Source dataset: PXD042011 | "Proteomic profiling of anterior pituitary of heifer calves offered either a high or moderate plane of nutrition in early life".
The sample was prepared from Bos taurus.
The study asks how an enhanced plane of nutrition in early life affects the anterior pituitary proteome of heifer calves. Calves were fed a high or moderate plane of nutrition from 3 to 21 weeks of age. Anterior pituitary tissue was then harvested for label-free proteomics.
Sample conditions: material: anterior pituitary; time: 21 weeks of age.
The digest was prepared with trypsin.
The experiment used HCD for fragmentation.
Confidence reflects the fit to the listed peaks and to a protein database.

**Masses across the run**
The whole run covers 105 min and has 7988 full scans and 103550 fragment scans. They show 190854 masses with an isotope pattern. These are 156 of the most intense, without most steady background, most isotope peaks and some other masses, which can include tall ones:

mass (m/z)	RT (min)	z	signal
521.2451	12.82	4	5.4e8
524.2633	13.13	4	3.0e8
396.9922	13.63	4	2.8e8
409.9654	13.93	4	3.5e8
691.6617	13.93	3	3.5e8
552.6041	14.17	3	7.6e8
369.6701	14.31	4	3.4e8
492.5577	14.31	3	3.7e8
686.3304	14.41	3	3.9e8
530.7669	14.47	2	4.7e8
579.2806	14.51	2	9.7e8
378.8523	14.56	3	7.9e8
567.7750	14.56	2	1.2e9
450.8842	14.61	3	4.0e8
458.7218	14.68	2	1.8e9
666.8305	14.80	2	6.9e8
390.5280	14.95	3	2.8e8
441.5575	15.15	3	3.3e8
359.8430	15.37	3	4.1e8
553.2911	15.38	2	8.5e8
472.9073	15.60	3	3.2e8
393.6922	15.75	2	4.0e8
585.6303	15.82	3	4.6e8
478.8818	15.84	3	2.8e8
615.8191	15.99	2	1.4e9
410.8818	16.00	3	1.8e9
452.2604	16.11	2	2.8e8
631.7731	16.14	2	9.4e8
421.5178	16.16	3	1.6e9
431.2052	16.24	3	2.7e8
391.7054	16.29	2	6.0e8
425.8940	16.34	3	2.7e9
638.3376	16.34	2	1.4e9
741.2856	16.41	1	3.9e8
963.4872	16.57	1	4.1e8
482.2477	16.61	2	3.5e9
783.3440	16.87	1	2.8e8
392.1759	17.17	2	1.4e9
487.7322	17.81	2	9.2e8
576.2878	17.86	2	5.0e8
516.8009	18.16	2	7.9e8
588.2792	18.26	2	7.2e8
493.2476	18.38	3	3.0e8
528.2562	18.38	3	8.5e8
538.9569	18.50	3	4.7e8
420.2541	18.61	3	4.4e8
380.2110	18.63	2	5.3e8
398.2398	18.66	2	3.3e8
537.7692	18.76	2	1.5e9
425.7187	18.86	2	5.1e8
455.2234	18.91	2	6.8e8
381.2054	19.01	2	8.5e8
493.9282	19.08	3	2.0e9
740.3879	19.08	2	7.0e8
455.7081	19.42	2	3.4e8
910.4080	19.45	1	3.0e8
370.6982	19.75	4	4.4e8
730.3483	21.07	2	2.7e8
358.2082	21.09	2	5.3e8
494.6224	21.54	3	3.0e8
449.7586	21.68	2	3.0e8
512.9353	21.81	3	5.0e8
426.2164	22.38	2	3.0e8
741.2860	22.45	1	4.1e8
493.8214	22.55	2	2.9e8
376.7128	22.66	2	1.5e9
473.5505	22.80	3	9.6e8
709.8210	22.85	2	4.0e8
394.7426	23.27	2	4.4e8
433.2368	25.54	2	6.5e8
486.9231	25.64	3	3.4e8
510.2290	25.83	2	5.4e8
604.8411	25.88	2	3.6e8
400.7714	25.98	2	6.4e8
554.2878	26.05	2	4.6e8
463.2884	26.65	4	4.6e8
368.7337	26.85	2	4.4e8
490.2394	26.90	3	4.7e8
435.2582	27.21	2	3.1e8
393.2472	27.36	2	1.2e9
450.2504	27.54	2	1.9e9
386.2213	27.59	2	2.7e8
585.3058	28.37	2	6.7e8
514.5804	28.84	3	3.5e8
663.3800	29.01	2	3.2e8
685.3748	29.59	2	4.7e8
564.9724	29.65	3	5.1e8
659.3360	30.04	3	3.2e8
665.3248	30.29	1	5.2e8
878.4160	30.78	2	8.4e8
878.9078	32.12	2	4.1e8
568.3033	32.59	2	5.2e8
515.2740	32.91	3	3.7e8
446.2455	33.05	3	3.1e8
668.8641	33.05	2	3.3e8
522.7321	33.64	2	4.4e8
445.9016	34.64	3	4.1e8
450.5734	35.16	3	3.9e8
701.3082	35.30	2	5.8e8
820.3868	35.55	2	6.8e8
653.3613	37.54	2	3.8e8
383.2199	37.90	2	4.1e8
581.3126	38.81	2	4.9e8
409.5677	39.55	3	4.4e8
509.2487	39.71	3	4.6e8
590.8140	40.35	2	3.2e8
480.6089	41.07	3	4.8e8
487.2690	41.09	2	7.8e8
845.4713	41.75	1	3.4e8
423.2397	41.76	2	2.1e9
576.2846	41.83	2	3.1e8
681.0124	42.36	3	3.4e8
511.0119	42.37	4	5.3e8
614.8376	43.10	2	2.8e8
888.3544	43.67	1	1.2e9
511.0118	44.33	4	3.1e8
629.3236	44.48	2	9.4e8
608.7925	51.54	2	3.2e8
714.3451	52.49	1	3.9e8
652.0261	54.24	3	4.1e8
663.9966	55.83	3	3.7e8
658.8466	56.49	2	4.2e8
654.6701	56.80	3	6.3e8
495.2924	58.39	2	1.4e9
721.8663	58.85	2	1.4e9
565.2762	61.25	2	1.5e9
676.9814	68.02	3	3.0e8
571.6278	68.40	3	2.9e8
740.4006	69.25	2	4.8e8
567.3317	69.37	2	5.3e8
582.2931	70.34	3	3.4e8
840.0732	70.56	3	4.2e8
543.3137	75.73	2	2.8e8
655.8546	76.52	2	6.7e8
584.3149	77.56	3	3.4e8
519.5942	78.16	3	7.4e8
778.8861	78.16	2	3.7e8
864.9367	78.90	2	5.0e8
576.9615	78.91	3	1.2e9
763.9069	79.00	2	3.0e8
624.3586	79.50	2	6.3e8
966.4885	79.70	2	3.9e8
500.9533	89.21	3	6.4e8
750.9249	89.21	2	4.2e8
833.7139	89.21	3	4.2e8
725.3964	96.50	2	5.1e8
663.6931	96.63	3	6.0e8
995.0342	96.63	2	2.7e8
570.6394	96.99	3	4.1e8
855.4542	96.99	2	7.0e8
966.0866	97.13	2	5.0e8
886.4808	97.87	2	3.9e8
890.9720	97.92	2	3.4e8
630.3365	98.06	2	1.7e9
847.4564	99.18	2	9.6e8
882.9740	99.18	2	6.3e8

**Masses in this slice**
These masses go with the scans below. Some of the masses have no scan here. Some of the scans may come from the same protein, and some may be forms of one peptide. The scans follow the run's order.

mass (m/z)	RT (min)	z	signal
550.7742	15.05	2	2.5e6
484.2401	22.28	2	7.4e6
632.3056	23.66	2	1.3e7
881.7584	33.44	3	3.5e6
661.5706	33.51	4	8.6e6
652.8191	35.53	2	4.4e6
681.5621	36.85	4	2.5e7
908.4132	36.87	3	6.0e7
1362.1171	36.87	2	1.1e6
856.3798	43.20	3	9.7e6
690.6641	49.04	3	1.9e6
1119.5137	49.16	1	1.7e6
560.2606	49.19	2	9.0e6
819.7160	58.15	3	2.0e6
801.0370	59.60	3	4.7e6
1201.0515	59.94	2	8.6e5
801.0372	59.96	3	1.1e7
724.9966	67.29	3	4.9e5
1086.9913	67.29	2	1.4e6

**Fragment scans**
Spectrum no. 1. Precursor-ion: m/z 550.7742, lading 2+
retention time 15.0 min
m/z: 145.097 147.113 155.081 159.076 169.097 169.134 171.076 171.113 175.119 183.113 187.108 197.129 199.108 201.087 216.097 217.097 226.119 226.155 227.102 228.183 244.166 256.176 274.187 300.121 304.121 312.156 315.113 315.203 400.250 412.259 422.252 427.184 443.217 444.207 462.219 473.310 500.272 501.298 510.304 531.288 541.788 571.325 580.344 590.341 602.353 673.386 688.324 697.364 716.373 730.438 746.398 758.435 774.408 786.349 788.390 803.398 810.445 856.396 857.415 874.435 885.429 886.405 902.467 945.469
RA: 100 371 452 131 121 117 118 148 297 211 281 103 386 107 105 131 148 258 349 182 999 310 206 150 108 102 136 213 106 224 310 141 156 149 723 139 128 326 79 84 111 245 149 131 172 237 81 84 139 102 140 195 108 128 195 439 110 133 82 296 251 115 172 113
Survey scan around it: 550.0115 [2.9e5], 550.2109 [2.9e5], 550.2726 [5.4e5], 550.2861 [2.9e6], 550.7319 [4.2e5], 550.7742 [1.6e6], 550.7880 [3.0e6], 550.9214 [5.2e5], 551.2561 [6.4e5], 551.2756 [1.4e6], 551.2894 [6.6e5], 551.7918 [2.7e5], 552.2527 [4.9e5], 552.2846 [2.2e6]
Hits: not identified

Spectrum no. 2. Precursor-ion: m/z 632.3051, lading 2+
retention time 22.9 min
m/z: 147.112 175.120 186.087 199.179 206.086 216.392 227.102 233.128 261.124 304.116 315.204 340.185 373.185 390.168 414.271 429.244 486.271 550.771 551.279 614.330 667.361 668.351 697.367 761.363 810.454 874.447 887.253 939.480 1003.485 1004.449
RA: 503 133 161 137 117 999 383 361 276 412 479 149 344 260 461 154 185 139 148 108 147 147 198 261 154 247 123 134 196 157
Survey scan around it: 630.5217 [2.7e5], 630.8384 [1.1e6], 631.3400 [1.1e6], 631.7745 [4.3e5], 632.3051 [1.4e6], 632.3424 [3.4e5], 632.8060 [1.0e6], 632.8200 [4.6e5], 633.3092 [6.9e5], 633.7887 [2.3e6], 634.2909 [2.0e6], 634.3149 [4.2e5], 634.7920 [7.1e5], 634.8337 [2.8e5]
Hits:
* YPEIM(+15.99)NANPAK, 99%
From: Secretogranin-2 (SCG2, P20616)
Explained peaks:
  147.112 y1
  315.204 y3
  233.128 a2
  261.124 b2
  761.363 y7
  390.168 b3
  874.447 y8
  697.367 y7-CH4SO
  1003.485 y9
  429.244 y4
  340.185 int(PEI)
  550.771 y10^2
  614.330 y6

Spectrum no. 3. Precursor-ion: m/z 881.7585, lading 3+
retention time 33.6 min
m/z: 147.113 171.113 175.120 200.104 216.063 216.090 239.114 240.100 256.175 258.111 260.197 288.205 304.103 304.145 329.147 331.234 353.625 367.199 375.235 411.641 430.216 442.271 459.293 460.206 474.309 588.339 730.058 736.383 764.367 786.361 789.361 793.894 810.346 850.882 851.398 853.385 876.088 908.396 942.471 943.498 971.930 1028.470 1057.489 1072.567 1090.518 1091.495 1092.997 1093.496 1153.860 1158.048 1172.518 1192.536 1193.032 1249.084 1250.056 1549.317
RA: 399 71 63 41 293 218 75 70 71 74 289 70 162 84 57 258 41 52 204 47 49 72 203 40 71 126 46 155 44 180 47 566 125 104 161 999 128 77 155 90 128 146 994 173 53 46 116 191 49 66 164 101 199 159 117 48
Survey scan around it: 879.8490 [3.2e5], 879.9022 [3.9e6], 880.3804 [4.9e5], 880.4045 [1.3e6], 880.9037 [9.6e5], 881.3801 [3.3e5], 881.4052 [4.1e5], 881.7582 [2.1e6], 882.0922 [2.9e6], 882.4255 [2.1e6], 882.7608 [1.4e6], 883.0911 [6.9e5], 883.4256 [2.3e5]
Hits:
* RVPSQGSTEDDRQDENQIEQALK, 99%
From: Secretogranin-2 (SCG2, P20616)
Explained peaks:
  1057.489 b10
  793.894 y13^2
  147.113 y1
  260.197 y2
  331.234 y3
  459.293 y4
  1193.032 b21^2 13C
  1093.496 y19-H2O^2
  786.361 b14^2
  1072.567 y9
  1172.518 b11
  851.398 y14^2
  1249.084 b22^2
  942.471 b9
  736.383 y12^2
  1028.470 b18^2
  876.088 parent-NH3^3
  971.930 b17^2
  588.339 y5
  1092.997 b19^2
  850.882 b15^2
  1192.536 b21^2
  258.111 int(EQ)
  442.271 y4-NH3
  256.175 b2
  240.100 int(EQ-H2O)
  329.147 int(EQA)
  200.104 int(QA)

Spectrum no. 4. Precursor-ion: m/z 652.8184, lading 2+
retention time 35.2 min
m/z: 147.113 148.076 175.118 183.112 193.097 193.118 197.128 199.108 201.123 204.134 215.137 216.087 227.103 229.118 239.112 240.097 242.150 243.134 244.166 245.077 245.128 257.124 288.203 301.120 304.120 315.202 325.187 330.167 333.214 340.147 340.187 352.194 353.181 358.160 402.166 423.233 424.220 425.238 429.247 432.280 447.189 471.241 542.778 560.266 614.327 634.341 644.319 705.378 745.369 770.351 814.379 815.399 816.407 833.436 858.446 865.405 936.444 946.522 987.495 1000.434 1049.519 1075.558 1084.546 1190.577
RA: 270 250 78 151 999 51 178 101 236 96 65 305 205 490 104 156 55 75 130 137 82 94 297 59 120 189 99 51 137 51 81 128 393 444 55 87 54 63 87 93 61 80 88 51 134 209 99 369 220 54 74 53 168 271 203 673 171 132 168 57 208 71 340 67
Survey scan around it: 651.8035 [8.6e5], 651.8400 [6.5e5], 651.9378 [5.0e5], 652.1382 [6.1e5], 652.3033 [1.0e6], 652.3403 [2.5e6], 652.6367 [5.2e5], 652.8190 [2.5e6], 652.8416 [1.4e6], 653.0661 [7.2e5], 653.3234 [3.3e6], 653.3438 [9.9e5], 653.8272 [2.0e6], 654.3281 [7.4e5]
Relative to scan 2, this peptide measures about 41.03 Da heavier. Recurring here: that scan's y1, y3, y4 and y6.
Hits:
* (+57.02)-YPEIMNANPAK, 85%
From: Secretogranin-2 (SCG2, P20616)
Explained peaks:
  193.097 a1
  1084.546 y10
  147.113 y1
  201.123 y2-NH3
  745.369 y7
  858.446 y8
  315.202 y3
  987.495 y9
  614.327 y6
  542.778 y10^2
  429.247 y4
  340.187 int(PEI)
  447.189 b3

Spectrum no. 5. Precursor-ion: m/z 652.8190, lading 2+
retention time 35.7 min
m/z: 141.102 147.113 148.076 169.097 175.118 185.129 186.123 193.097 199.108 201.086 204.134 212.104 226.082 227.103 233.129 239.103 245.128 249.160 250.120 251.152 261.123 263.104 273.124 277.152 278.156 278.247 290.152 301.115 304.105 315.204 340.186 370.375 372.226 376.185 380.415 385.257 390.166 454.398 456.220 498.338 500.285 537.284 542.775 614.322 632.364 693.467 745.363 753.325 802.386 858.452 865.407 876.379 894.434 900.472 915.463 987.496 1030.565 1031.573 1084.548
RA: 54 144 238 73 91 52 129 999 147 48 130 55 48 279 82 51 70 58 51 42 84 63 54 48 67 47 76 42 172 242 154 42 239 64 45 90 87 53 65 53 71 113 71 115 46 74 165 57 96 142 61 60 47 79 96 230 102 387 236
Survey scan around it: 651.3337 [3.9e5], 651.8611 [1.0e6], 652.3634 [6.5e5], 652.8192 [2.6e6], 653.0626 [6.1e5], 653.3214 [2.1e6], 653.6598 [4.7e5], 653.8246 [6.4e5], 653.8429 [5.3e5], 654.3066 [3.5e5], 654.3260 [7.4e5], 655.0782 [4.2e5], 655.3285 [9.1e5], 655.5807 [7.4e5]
The same precursor as scan 4. The peaks in common include that scan's y1, y3, y6, y7, y8, y9, y10 and y10^2.
Hits:
* (+57.02)-YPEIMNANPAK, 75%
From: Secretogranin-2 (SCG2, P20616), if the peptide is right
Explained peaks:
  193.097 a1
  315.204 y3
  1084.548 y10
  987.496 y9
  745.363 y7
  340.186 int(PEI)
  147.113 y1
  858.452 y8
  614.322 y6
  290.152 a2
  500.285 y5
  542.775 y10^2
  876.379 b7

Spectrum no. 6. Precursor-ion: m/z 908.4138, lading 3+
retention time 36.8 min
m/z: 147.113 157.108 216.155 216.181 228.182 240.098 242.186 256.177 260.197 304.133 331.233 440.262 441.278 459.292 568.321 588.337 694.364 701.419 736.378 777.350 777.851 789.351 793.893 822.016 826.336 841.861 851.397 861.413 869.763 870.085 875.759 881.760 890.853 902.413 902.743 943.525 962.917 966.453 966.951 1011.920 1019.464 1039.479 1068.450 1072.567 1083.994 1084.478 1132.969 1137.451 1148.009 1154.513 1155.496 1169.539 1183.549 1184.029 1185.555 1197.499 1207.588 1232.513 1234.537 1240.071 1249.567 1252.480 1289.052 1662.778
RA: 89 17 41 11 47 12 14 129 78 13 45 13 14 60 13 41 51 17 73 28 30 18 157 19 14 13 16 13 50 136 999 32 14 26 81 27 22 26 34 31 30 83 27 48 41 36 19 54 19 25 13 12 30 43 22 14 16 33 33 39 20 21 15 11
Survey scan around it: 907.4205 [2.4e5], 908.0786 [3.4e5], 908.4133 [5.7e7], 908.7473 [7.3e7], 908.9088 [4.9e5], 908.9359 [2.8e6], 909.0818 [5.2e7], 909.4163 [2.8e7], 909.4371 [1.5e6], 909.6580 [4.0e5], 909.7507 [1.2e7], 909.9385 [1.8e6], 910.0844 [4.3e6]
Relative to scan 3, this peptide measures about 79.97 Da heavier. Recurring here: scan 3's y2, y3, y4, y5, y9, y12^2, y13^2 and y14^2. Shifted by that mass, divided by the ion's charge: scan 3's b10 to 1137.451, b11 to 1252.480, b14^2 to 826.336, b15^2 to 890.853, b17^2 to 1011.920.
Hits:
* RVPSQGS(+79.97)TEDDRQDENQIEQALK, 95%
From: Secretogranin-2 (SCG2, P20616)
Explained peaks:
  875.759 parent-H3PO4^3
  793.893 y13^2
  256.177 b2
  147.113 y1
  1039.479 b10-H3PO4
  902.743 parent-NH3^3
  260.197 y2
  736.378 y12^2
  459.292 y4
  1137.451 b10
  694.364 b7-H3PO4
  1072.567 y9
  228.182 a2
  331.233 y3
  1083.994 b19-H3PO4^2
  588.337 y5
  1240.071 b22-H3PO4^2
  966.951 y16^2 13C
  1234.537 y21^2
  1232.513 b21^2
  1011.920 b17^2
  777.851 b14-H3PO4^2 13C
  1183.549 b21-H3PO4^2
  1019.464 b18-H3PO4^2
  777.350 b14-H3PO4^2
  1068.450 b18^2
  943.525 y8
  966.453 y16^2
  902.413 parent-H2O^3
  1154.513 b11-H3PO4
  1185.555 y21-H3PO4^2
  962.917 b17-H3PO4^2
  1252.480 b11
  1148.009 b20-H3PO4^2
  1132.969 b19^2
  701.419 y6
  851.397 y14^2
  1289.052 b22^2
  242.186 y2-H2O
  826.336 b14^2
  890.853 b15^2
  841.861 b15-H3PO4^2
  568.321 b5
  440.262 b4

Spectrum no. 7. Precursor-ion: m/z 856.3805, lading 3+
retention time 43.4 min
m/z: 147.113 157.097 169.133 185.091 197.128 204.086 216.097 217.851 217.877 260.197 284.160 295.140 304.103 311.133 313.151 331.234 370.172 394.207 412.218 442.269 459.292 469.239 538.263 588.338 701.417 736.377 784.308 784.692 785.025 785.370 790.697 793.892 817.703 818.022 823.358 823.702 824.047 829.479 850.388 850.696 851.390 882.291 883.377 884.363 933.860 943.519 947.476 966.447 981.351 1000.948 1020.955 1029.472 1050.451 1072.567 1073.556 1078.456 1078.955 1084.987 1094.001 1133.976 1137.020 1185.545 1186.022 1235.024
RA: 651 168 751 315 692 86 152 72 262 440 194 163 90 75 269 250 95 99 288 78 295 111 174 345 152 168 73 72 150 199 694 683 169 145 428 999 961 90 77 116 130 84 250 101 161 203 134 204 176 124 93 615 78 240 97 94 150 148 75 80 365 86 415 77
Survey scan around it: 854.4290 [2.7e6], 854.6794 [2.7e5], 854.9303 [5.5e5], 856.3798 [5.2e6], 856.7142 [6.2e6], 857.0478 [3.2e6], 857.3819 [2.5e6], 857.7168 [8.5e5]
Against scan 6, the neutral mass is about 156.10 Da lighter. Recurring here: that scan's y4, y5, y6, y8, y9, y12^2, y13^2 and y16^2. Moved by the same mass, divided by the ion's charge: scan 6's b4 to 284.160 (b3 here), b5 to 412.218 (b4 here), b10 to 981.351 (b9 here), b17^2 to 933.860 (b16^2 here).
Hits:
* VPSQGS(+79.97)TEDDRQDENQIEQALK, 90%
* VPSQGST(+79.97)EDDRQDENQIEQALK, 5%
Same sequence; the site is what is uncertain.
From: Secretogranin-2 (SCG2, P20616)
Explained peaks, taking the likeliest candidate:
  169.133 a2
  197.128 b2
  793.892 y13^2
  147.113 y1
  1029.472 y18-H3PO4^2
  260.197 y2
  823.358 y21^3
  1137.020 y20-H3PO4^2
  588.338 y5
  185.091 int(PS)
  459.292 y4
  412.218 b4
  313.151 int(PSQ)
  331.234 y3
  883.377 b9-H3PO4
  1072.567 y9
  966.447 y16^2
  943.519 y8
  785.370 y13-NH3^2
  284.160 b3
  981.351 b9
  538.263 b6-H3PO4
  157.097 int(PS-CO)
  736.377 y12^2
  295.140 int(PSQ-H2O)
  933.860 b16^2
  216.097 int(SQ)
  701.417 y6
  1078.955 y18^2 13C
  850.696 parent-NH3^3
  469.239 b5
  394.207 b4-H2O
  370.172 int(PSQG)
  1078.456 y18^2
  829.479 y7
  1185.545 y21-H3PO4^2
  1133.976 y19-NH3^2
  442.269 y4-NH3

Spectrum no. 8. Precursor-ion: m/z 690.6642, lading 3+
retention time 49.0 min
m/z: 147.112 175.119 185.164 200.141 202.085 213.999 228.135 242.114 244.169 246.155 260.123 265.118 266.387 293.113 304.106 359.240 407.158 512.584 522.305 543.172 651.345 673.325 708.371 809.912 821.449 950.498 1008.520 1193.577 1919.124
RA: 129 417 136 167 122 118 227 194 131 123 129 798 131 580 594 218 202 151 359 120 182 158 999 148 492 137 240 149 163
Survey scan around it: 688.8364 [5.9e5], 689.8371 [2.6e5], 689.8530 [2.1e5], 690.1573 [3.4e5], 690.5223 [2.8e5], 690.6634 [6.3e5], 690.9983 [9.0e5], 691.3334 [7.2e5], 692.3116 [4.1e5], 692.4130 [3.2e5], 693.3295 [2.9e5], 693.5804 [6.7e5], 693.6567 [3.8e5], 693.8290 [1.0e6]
Hits:
* YENLNDKDQELGEYLAR, 99%
From: Secretogranin-2 (SCG2, P20616)
Explained peaks:
  708.371 y6
  265.118 a2
  293.113 b2
  821.449 y7
  175.119 y1
  522.305 y4
  228.135 int(NL)
  359.240 y3
  407.158 b3
  651.345 y5
  200.141 int(NL-CO)
  1193.577 y10
  950.498 y8
  246.155 y2

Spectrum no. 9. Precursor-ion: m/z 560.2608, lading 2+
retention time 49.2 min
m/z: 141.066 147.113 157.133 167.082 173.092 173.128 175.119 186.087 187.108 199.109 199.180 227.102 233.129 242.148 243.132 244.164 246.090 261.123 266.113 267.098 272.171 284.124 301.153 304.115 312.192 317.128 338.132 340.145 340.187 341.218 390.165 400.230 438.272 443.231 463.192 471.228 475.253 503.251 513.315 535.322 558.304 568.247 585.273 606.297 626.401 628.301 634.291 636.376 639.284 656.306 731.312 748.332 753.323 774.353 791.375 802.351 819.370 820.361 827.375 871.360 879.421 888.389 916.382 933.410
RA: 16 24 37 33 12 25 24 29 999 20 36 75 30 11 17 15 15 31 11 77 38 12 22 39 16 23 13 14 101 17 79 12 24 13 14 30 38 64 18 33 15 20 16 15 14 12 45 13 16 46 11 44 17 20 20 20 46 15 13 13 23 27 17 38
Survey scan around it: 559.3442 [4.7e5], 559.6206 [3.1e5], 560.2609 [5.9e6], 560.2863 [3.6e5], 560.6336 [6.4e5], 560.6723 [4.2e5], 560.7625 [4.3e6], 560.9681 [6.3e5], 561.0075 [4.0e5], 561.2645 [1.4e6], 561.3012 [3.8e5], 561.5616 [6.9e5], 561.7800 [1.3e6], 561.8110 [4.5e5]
Hits:
* YPEIMNANPA, 99%
From: Secretogranin-2 (SCG2, P20616)
Explained peaks:
  187.108 y2
  340.187 int(PEI)
  390.165 b3
  227.102 int(PE)
  503.251 b4
  819.370 b7
  656.306 int(PEIMNA)
  634.291 b5
  748.332 b6
  933.410 b8
  475.253 a4
  261.123 b2
  471.228 int(PEIM)
  233.129 a2
  186.087 int(NA)
  317.128 int(MNA)
  301.153 y3
  802.351 b7-NH3
  199.109 int(PE-CO)
  791.375 a7
  916.382 b8-NH3
  243.132 int(EI)
  585.273 int(PEIMN)
  606.297 a5
  246.090 int(MN)
  284.124 y3-NH3
  731.312 b6-NH3

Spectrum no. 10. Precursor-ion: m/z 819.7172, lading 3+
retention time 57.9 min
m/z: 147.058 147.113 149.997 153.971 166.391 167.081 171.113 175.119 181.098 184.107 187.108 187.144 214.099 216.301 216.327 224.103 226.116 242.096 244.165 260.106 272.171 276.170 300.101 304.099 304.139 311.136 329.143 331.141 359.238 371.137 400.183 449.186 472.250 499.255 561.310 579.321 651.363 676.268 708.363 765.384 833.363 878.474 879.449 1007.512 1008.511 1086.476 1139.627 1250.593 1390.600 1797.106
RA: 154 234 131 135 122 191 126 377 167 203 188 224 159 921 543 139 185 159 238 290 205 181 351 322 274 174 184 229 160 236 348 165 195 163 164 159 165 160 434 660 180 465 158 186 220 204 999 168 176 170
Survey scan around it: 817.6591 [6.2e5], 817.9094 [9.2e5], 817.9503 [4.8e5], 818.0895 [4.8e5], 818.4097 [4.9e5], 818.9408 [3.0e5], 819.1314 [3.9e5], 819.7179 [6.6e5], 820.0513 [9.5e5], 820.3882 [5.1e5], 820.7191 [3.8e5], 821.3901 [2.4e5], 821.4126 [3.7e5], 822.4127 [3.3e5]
Hits: no reliable match

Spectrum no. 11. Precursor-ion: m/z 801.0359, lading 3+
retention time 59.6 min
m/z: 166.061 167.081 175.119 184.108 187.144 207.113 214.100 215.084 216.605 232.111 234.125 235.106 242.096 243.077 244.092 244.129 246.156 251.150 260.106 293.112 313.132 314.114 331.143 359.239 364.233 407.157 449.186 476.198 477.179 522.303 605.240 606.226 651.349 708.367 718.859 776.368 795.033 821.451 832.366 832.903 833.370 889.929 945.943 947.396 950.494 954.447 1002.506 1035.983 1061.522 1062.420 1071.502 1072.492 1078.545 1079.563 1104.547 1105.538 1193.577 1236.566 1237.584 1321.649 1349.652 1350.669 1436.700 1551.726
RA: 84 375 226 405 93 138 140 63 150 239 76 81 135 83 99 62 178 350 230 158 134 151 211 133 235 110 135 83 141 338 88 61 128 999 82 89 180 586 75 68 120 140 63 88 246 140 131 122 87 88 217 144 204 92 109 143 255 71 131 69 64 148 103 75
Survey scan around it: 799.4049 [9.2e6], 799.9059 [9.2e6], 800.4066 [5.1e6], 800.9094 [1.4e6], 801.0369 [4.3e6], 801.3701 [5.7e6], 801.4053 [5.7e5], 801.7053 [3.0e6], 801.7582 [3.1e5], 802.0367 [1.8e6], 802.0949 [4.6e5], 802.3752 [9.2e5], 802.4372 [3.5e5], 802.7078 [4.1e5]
Against scan 8, this peptide measures about 331.12 Da heavier. Shared peaks include that scan's y2, y3, y4, y5, y6, y7, y8 and y10.
Hits:
* QMAYENLN(+0.98)DKDQELGEYLAR, 99%
From: Secretogranin-2 (SCG2, P20616)
Explained peaks:
  708.367 y6
  821.451 y7
  522.303 y4
  1193.577 y10
  950.494 y8
  232.111 a2
  260.106 b2
  175.119 y1
  1071.502 y18^2
  331.143 b3
  1078.545 y9
  795.033 parent-H2O^3
  246.156 y2
  293.112 int(YE)
  314.114 b3-NH3
  477.179 b4-NH3
  889.929 y15^2
  954.447 y16^2
  207.113 int(AY-CO)
  242.096 b2-H2O
  313.132 b3-H2O
  359.239 y3
  651.349 y5
  1035.983 y17^2
  407.157 int(YEN)
  1436.700 y12
  244.092 int(EN)
  776.368 y13^2
  947.396 b8-H2O
  605.240 b5-H2O
  1062.420 b9-H2O
  1061.522 y9-NH3
  476.198 b4-H2O
  243.077 b2-NH3
  718.859 y12^2
  235.106 int(AY)
  1551.726 y13
  832.366 b7-H2O
  832.903 y14^2
  945.943 y16-NH3^2
  244.129 int(DK)
  606.226 b5-NH3

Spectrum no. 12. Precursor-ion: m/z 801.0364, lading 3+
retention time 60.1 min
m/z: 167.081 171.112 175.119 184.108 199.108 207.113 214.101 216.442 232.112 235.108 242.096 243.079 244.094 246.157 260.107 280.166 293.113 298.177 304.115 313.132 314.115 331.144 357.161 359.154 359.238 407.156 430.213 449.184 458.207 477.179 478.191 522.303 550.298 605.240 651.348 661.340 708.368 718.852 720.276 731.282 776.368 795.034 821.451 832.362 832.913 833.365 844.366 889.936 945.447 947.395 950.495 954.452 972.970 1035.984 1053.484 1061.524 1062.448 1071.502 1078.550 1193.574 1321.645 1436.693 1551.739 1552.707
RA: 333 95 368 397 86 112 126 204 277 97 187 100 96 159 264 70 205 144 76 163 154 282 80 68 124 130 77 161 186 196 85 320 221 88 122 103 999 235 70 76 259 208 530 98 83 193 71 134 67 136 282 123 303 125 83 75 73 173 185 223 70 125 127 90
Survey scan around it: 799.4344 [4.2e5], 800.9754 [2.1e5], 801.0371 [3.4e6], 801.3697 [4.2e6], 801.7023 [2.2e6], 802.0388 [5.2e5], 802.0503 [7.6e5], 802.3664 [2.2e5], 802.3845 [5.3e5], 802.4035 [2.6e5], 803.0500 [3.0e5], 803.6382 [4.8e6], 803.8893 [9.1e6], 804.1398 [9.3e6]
The same precursor as scan 11. Shared peaks include that scan's y12^2, y13, y13^2, y14^2, y15^2, y16^2, y17^2 and y18^2.
Hits:
* QMAYENLN(+0.98)DKDQELGEYLAR, 99%
From: Secretogranin-2 (SCG2, P20616)
Explained peaks:
  708.368 y6
  821.451 y7
  175.119 y1
  522.303 y4
  331.144 b3
  950.495 y8
  232.112 a2
  260.107 b2
  776.368 y13^2
  718.852 y12^2
  1193.574 y10
  795.034 parent-H2O^3
  293.113 int(YE)
  477.179 b4-NH3
  242.096 b2-H2O
  1078.550 y9
  1071.502 y18^2
  313.132 b3-H2O
  246.157 y2
  314.115 b3-NH3
  947.395 b8-H2O
  889.936 y15^2
  407.156 int(YEN)
  1551.739 y13
  1436.693 y12
  1035.984 y17^2
  359.238 y3
  954.452 y16^2
  651.348 y5
  207.113 int(AY-CO)
  661.340 y11^2
  243.079 b2-NH3
  832.362 b7-H2O
  235.108 int(AY)
  244.094 int(EN)
  171.112 int(LG)
  605.240 b5-H2O
  478.191 int(AYEN)
  832.913 y14^2
  1061.524 y9-NH3
  359.154 int(N(+0.98)DK)
  945.447 y16-H2O^2

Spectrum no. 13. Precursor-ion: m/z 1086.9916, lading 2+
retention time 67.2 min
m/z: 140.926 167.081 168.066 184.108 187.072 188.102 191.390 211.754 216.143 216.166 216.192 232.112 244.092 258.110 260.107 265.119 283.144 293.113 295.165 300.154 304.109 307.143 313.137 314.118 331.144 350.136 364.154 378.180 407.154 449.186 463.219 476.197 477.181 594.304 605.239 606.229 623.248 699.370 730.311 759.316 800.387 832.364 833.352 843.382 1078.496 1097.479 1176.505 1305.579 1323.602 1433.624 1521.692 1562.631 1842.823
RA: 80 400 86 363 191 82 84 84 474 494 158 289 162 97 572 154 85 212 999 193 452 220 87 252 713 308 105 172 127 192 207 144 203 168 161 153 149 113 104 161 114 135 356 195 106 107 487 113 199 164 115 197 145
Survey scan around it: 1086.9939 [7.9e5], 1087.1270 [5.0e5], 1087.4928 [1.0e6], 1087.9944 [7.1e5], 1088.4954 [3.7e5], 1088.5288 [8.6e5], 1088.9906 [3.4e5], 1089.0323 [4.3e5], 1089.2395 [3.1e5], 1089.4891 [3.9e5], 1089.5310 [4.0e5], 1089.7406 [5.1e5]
Relative to scan 11, this peptide measures about 228.12 Da lighter. The peaks in common include that scan's b2 and b3. Moved by the same mass: that scan's y13 to 1323.602 (y11 here).
Hits:
* QMAYENLNDKDQELGEYL, 90%
From: Secretogranin-2 (SCG2, P20616)
Explained peaks:
  295.165 y2
  331.144 b3
  260.107 b2
  833.352 b7-NH3
  350.136 int(GEY)
  232.112 a2
  314.118 b3-NH3
  293.113 int(YE)
  463.219 y4-H2O
  477.181 b4-NH3
  1323.602 y11
  1562.631 b13-NH3
  300.154 int(ELG)
  187.072 int(GE)
  594.304 y5
  244.092 int(EN)
  605.239 b5-H2O
  265.119 int(YE-CO)
  606.229 b5-NH3
  623.248 b5
  1842.823 y15
  476.197 b4-H2O
  832.364 b7-H2O
  407.154 int(YEN)
  1305.579 y11-H2O
  258.110 int(QE)
  313.137 b3-H2O

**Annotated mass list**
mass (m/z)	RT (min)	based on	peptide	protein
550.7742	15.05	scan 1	unlabelled	-
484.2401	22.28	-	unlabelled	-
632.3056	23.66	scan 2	YPEIM(+15.99)NANPAK	SCG2
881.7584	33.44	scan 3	RVPSQGSTEDDRQDENQIEQALK	SCG2
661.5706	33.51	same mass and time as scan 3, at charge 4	RVPSQGSTEDDRQDENQIEQALK	SCG2
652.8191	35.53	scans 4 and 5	(+57.02)-YPEIMNANPAK	SCG2
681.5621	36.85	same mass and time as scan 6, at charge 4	RVPSQGS(+79.97)TEDDRQDENQIEQALK	SCG2
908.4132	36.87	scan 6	RVPSQGS(+79.97)TEDDRQDENQIEQALK	SCG2
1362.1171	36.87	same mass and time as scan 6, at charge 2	RVPSQGS(+79.97)TEDDRQDENQIEQALK	SCG2
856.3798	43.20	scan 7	VPSQGS(+79.97)TEDDRQDENQIEQALK (site uncertain)	SCG2
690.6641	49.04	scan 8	YENLNDKDQELGEYLAR	SCG2
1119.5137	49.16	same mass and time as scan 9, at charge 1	YPEIMNANPA	SCG2
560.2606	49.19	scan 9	YPEIMNANPA	SCG2
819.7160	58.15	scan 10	unlabelled	-
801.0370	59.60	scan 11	QMAYENLN(+0.98)DKDQELGEYLAR	SCG2
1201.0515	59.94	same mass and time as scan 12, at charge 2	QMAYENLN(+0.98)DKDQELGEYLAR	SCG2
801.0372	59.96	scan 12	QMAYENLN(+0.98)DKDQELGEYLAR	SCG2
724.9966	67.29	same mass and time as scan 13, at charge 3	QMAYENLNDKDQELGEYL	SCG2
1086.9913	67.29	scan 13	QMAYENLNDKDQELGEYL	SCG2

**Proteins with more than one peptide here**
- Scans 2, 3, 4, 6, 7, 8, 9, 11, 12 and 13: 7 peptides of Secretogranin-2 (SCG2, P20616). These scans cover residues 487-506 and 511-544 of its 613 residues. Scan 5 may belong here too.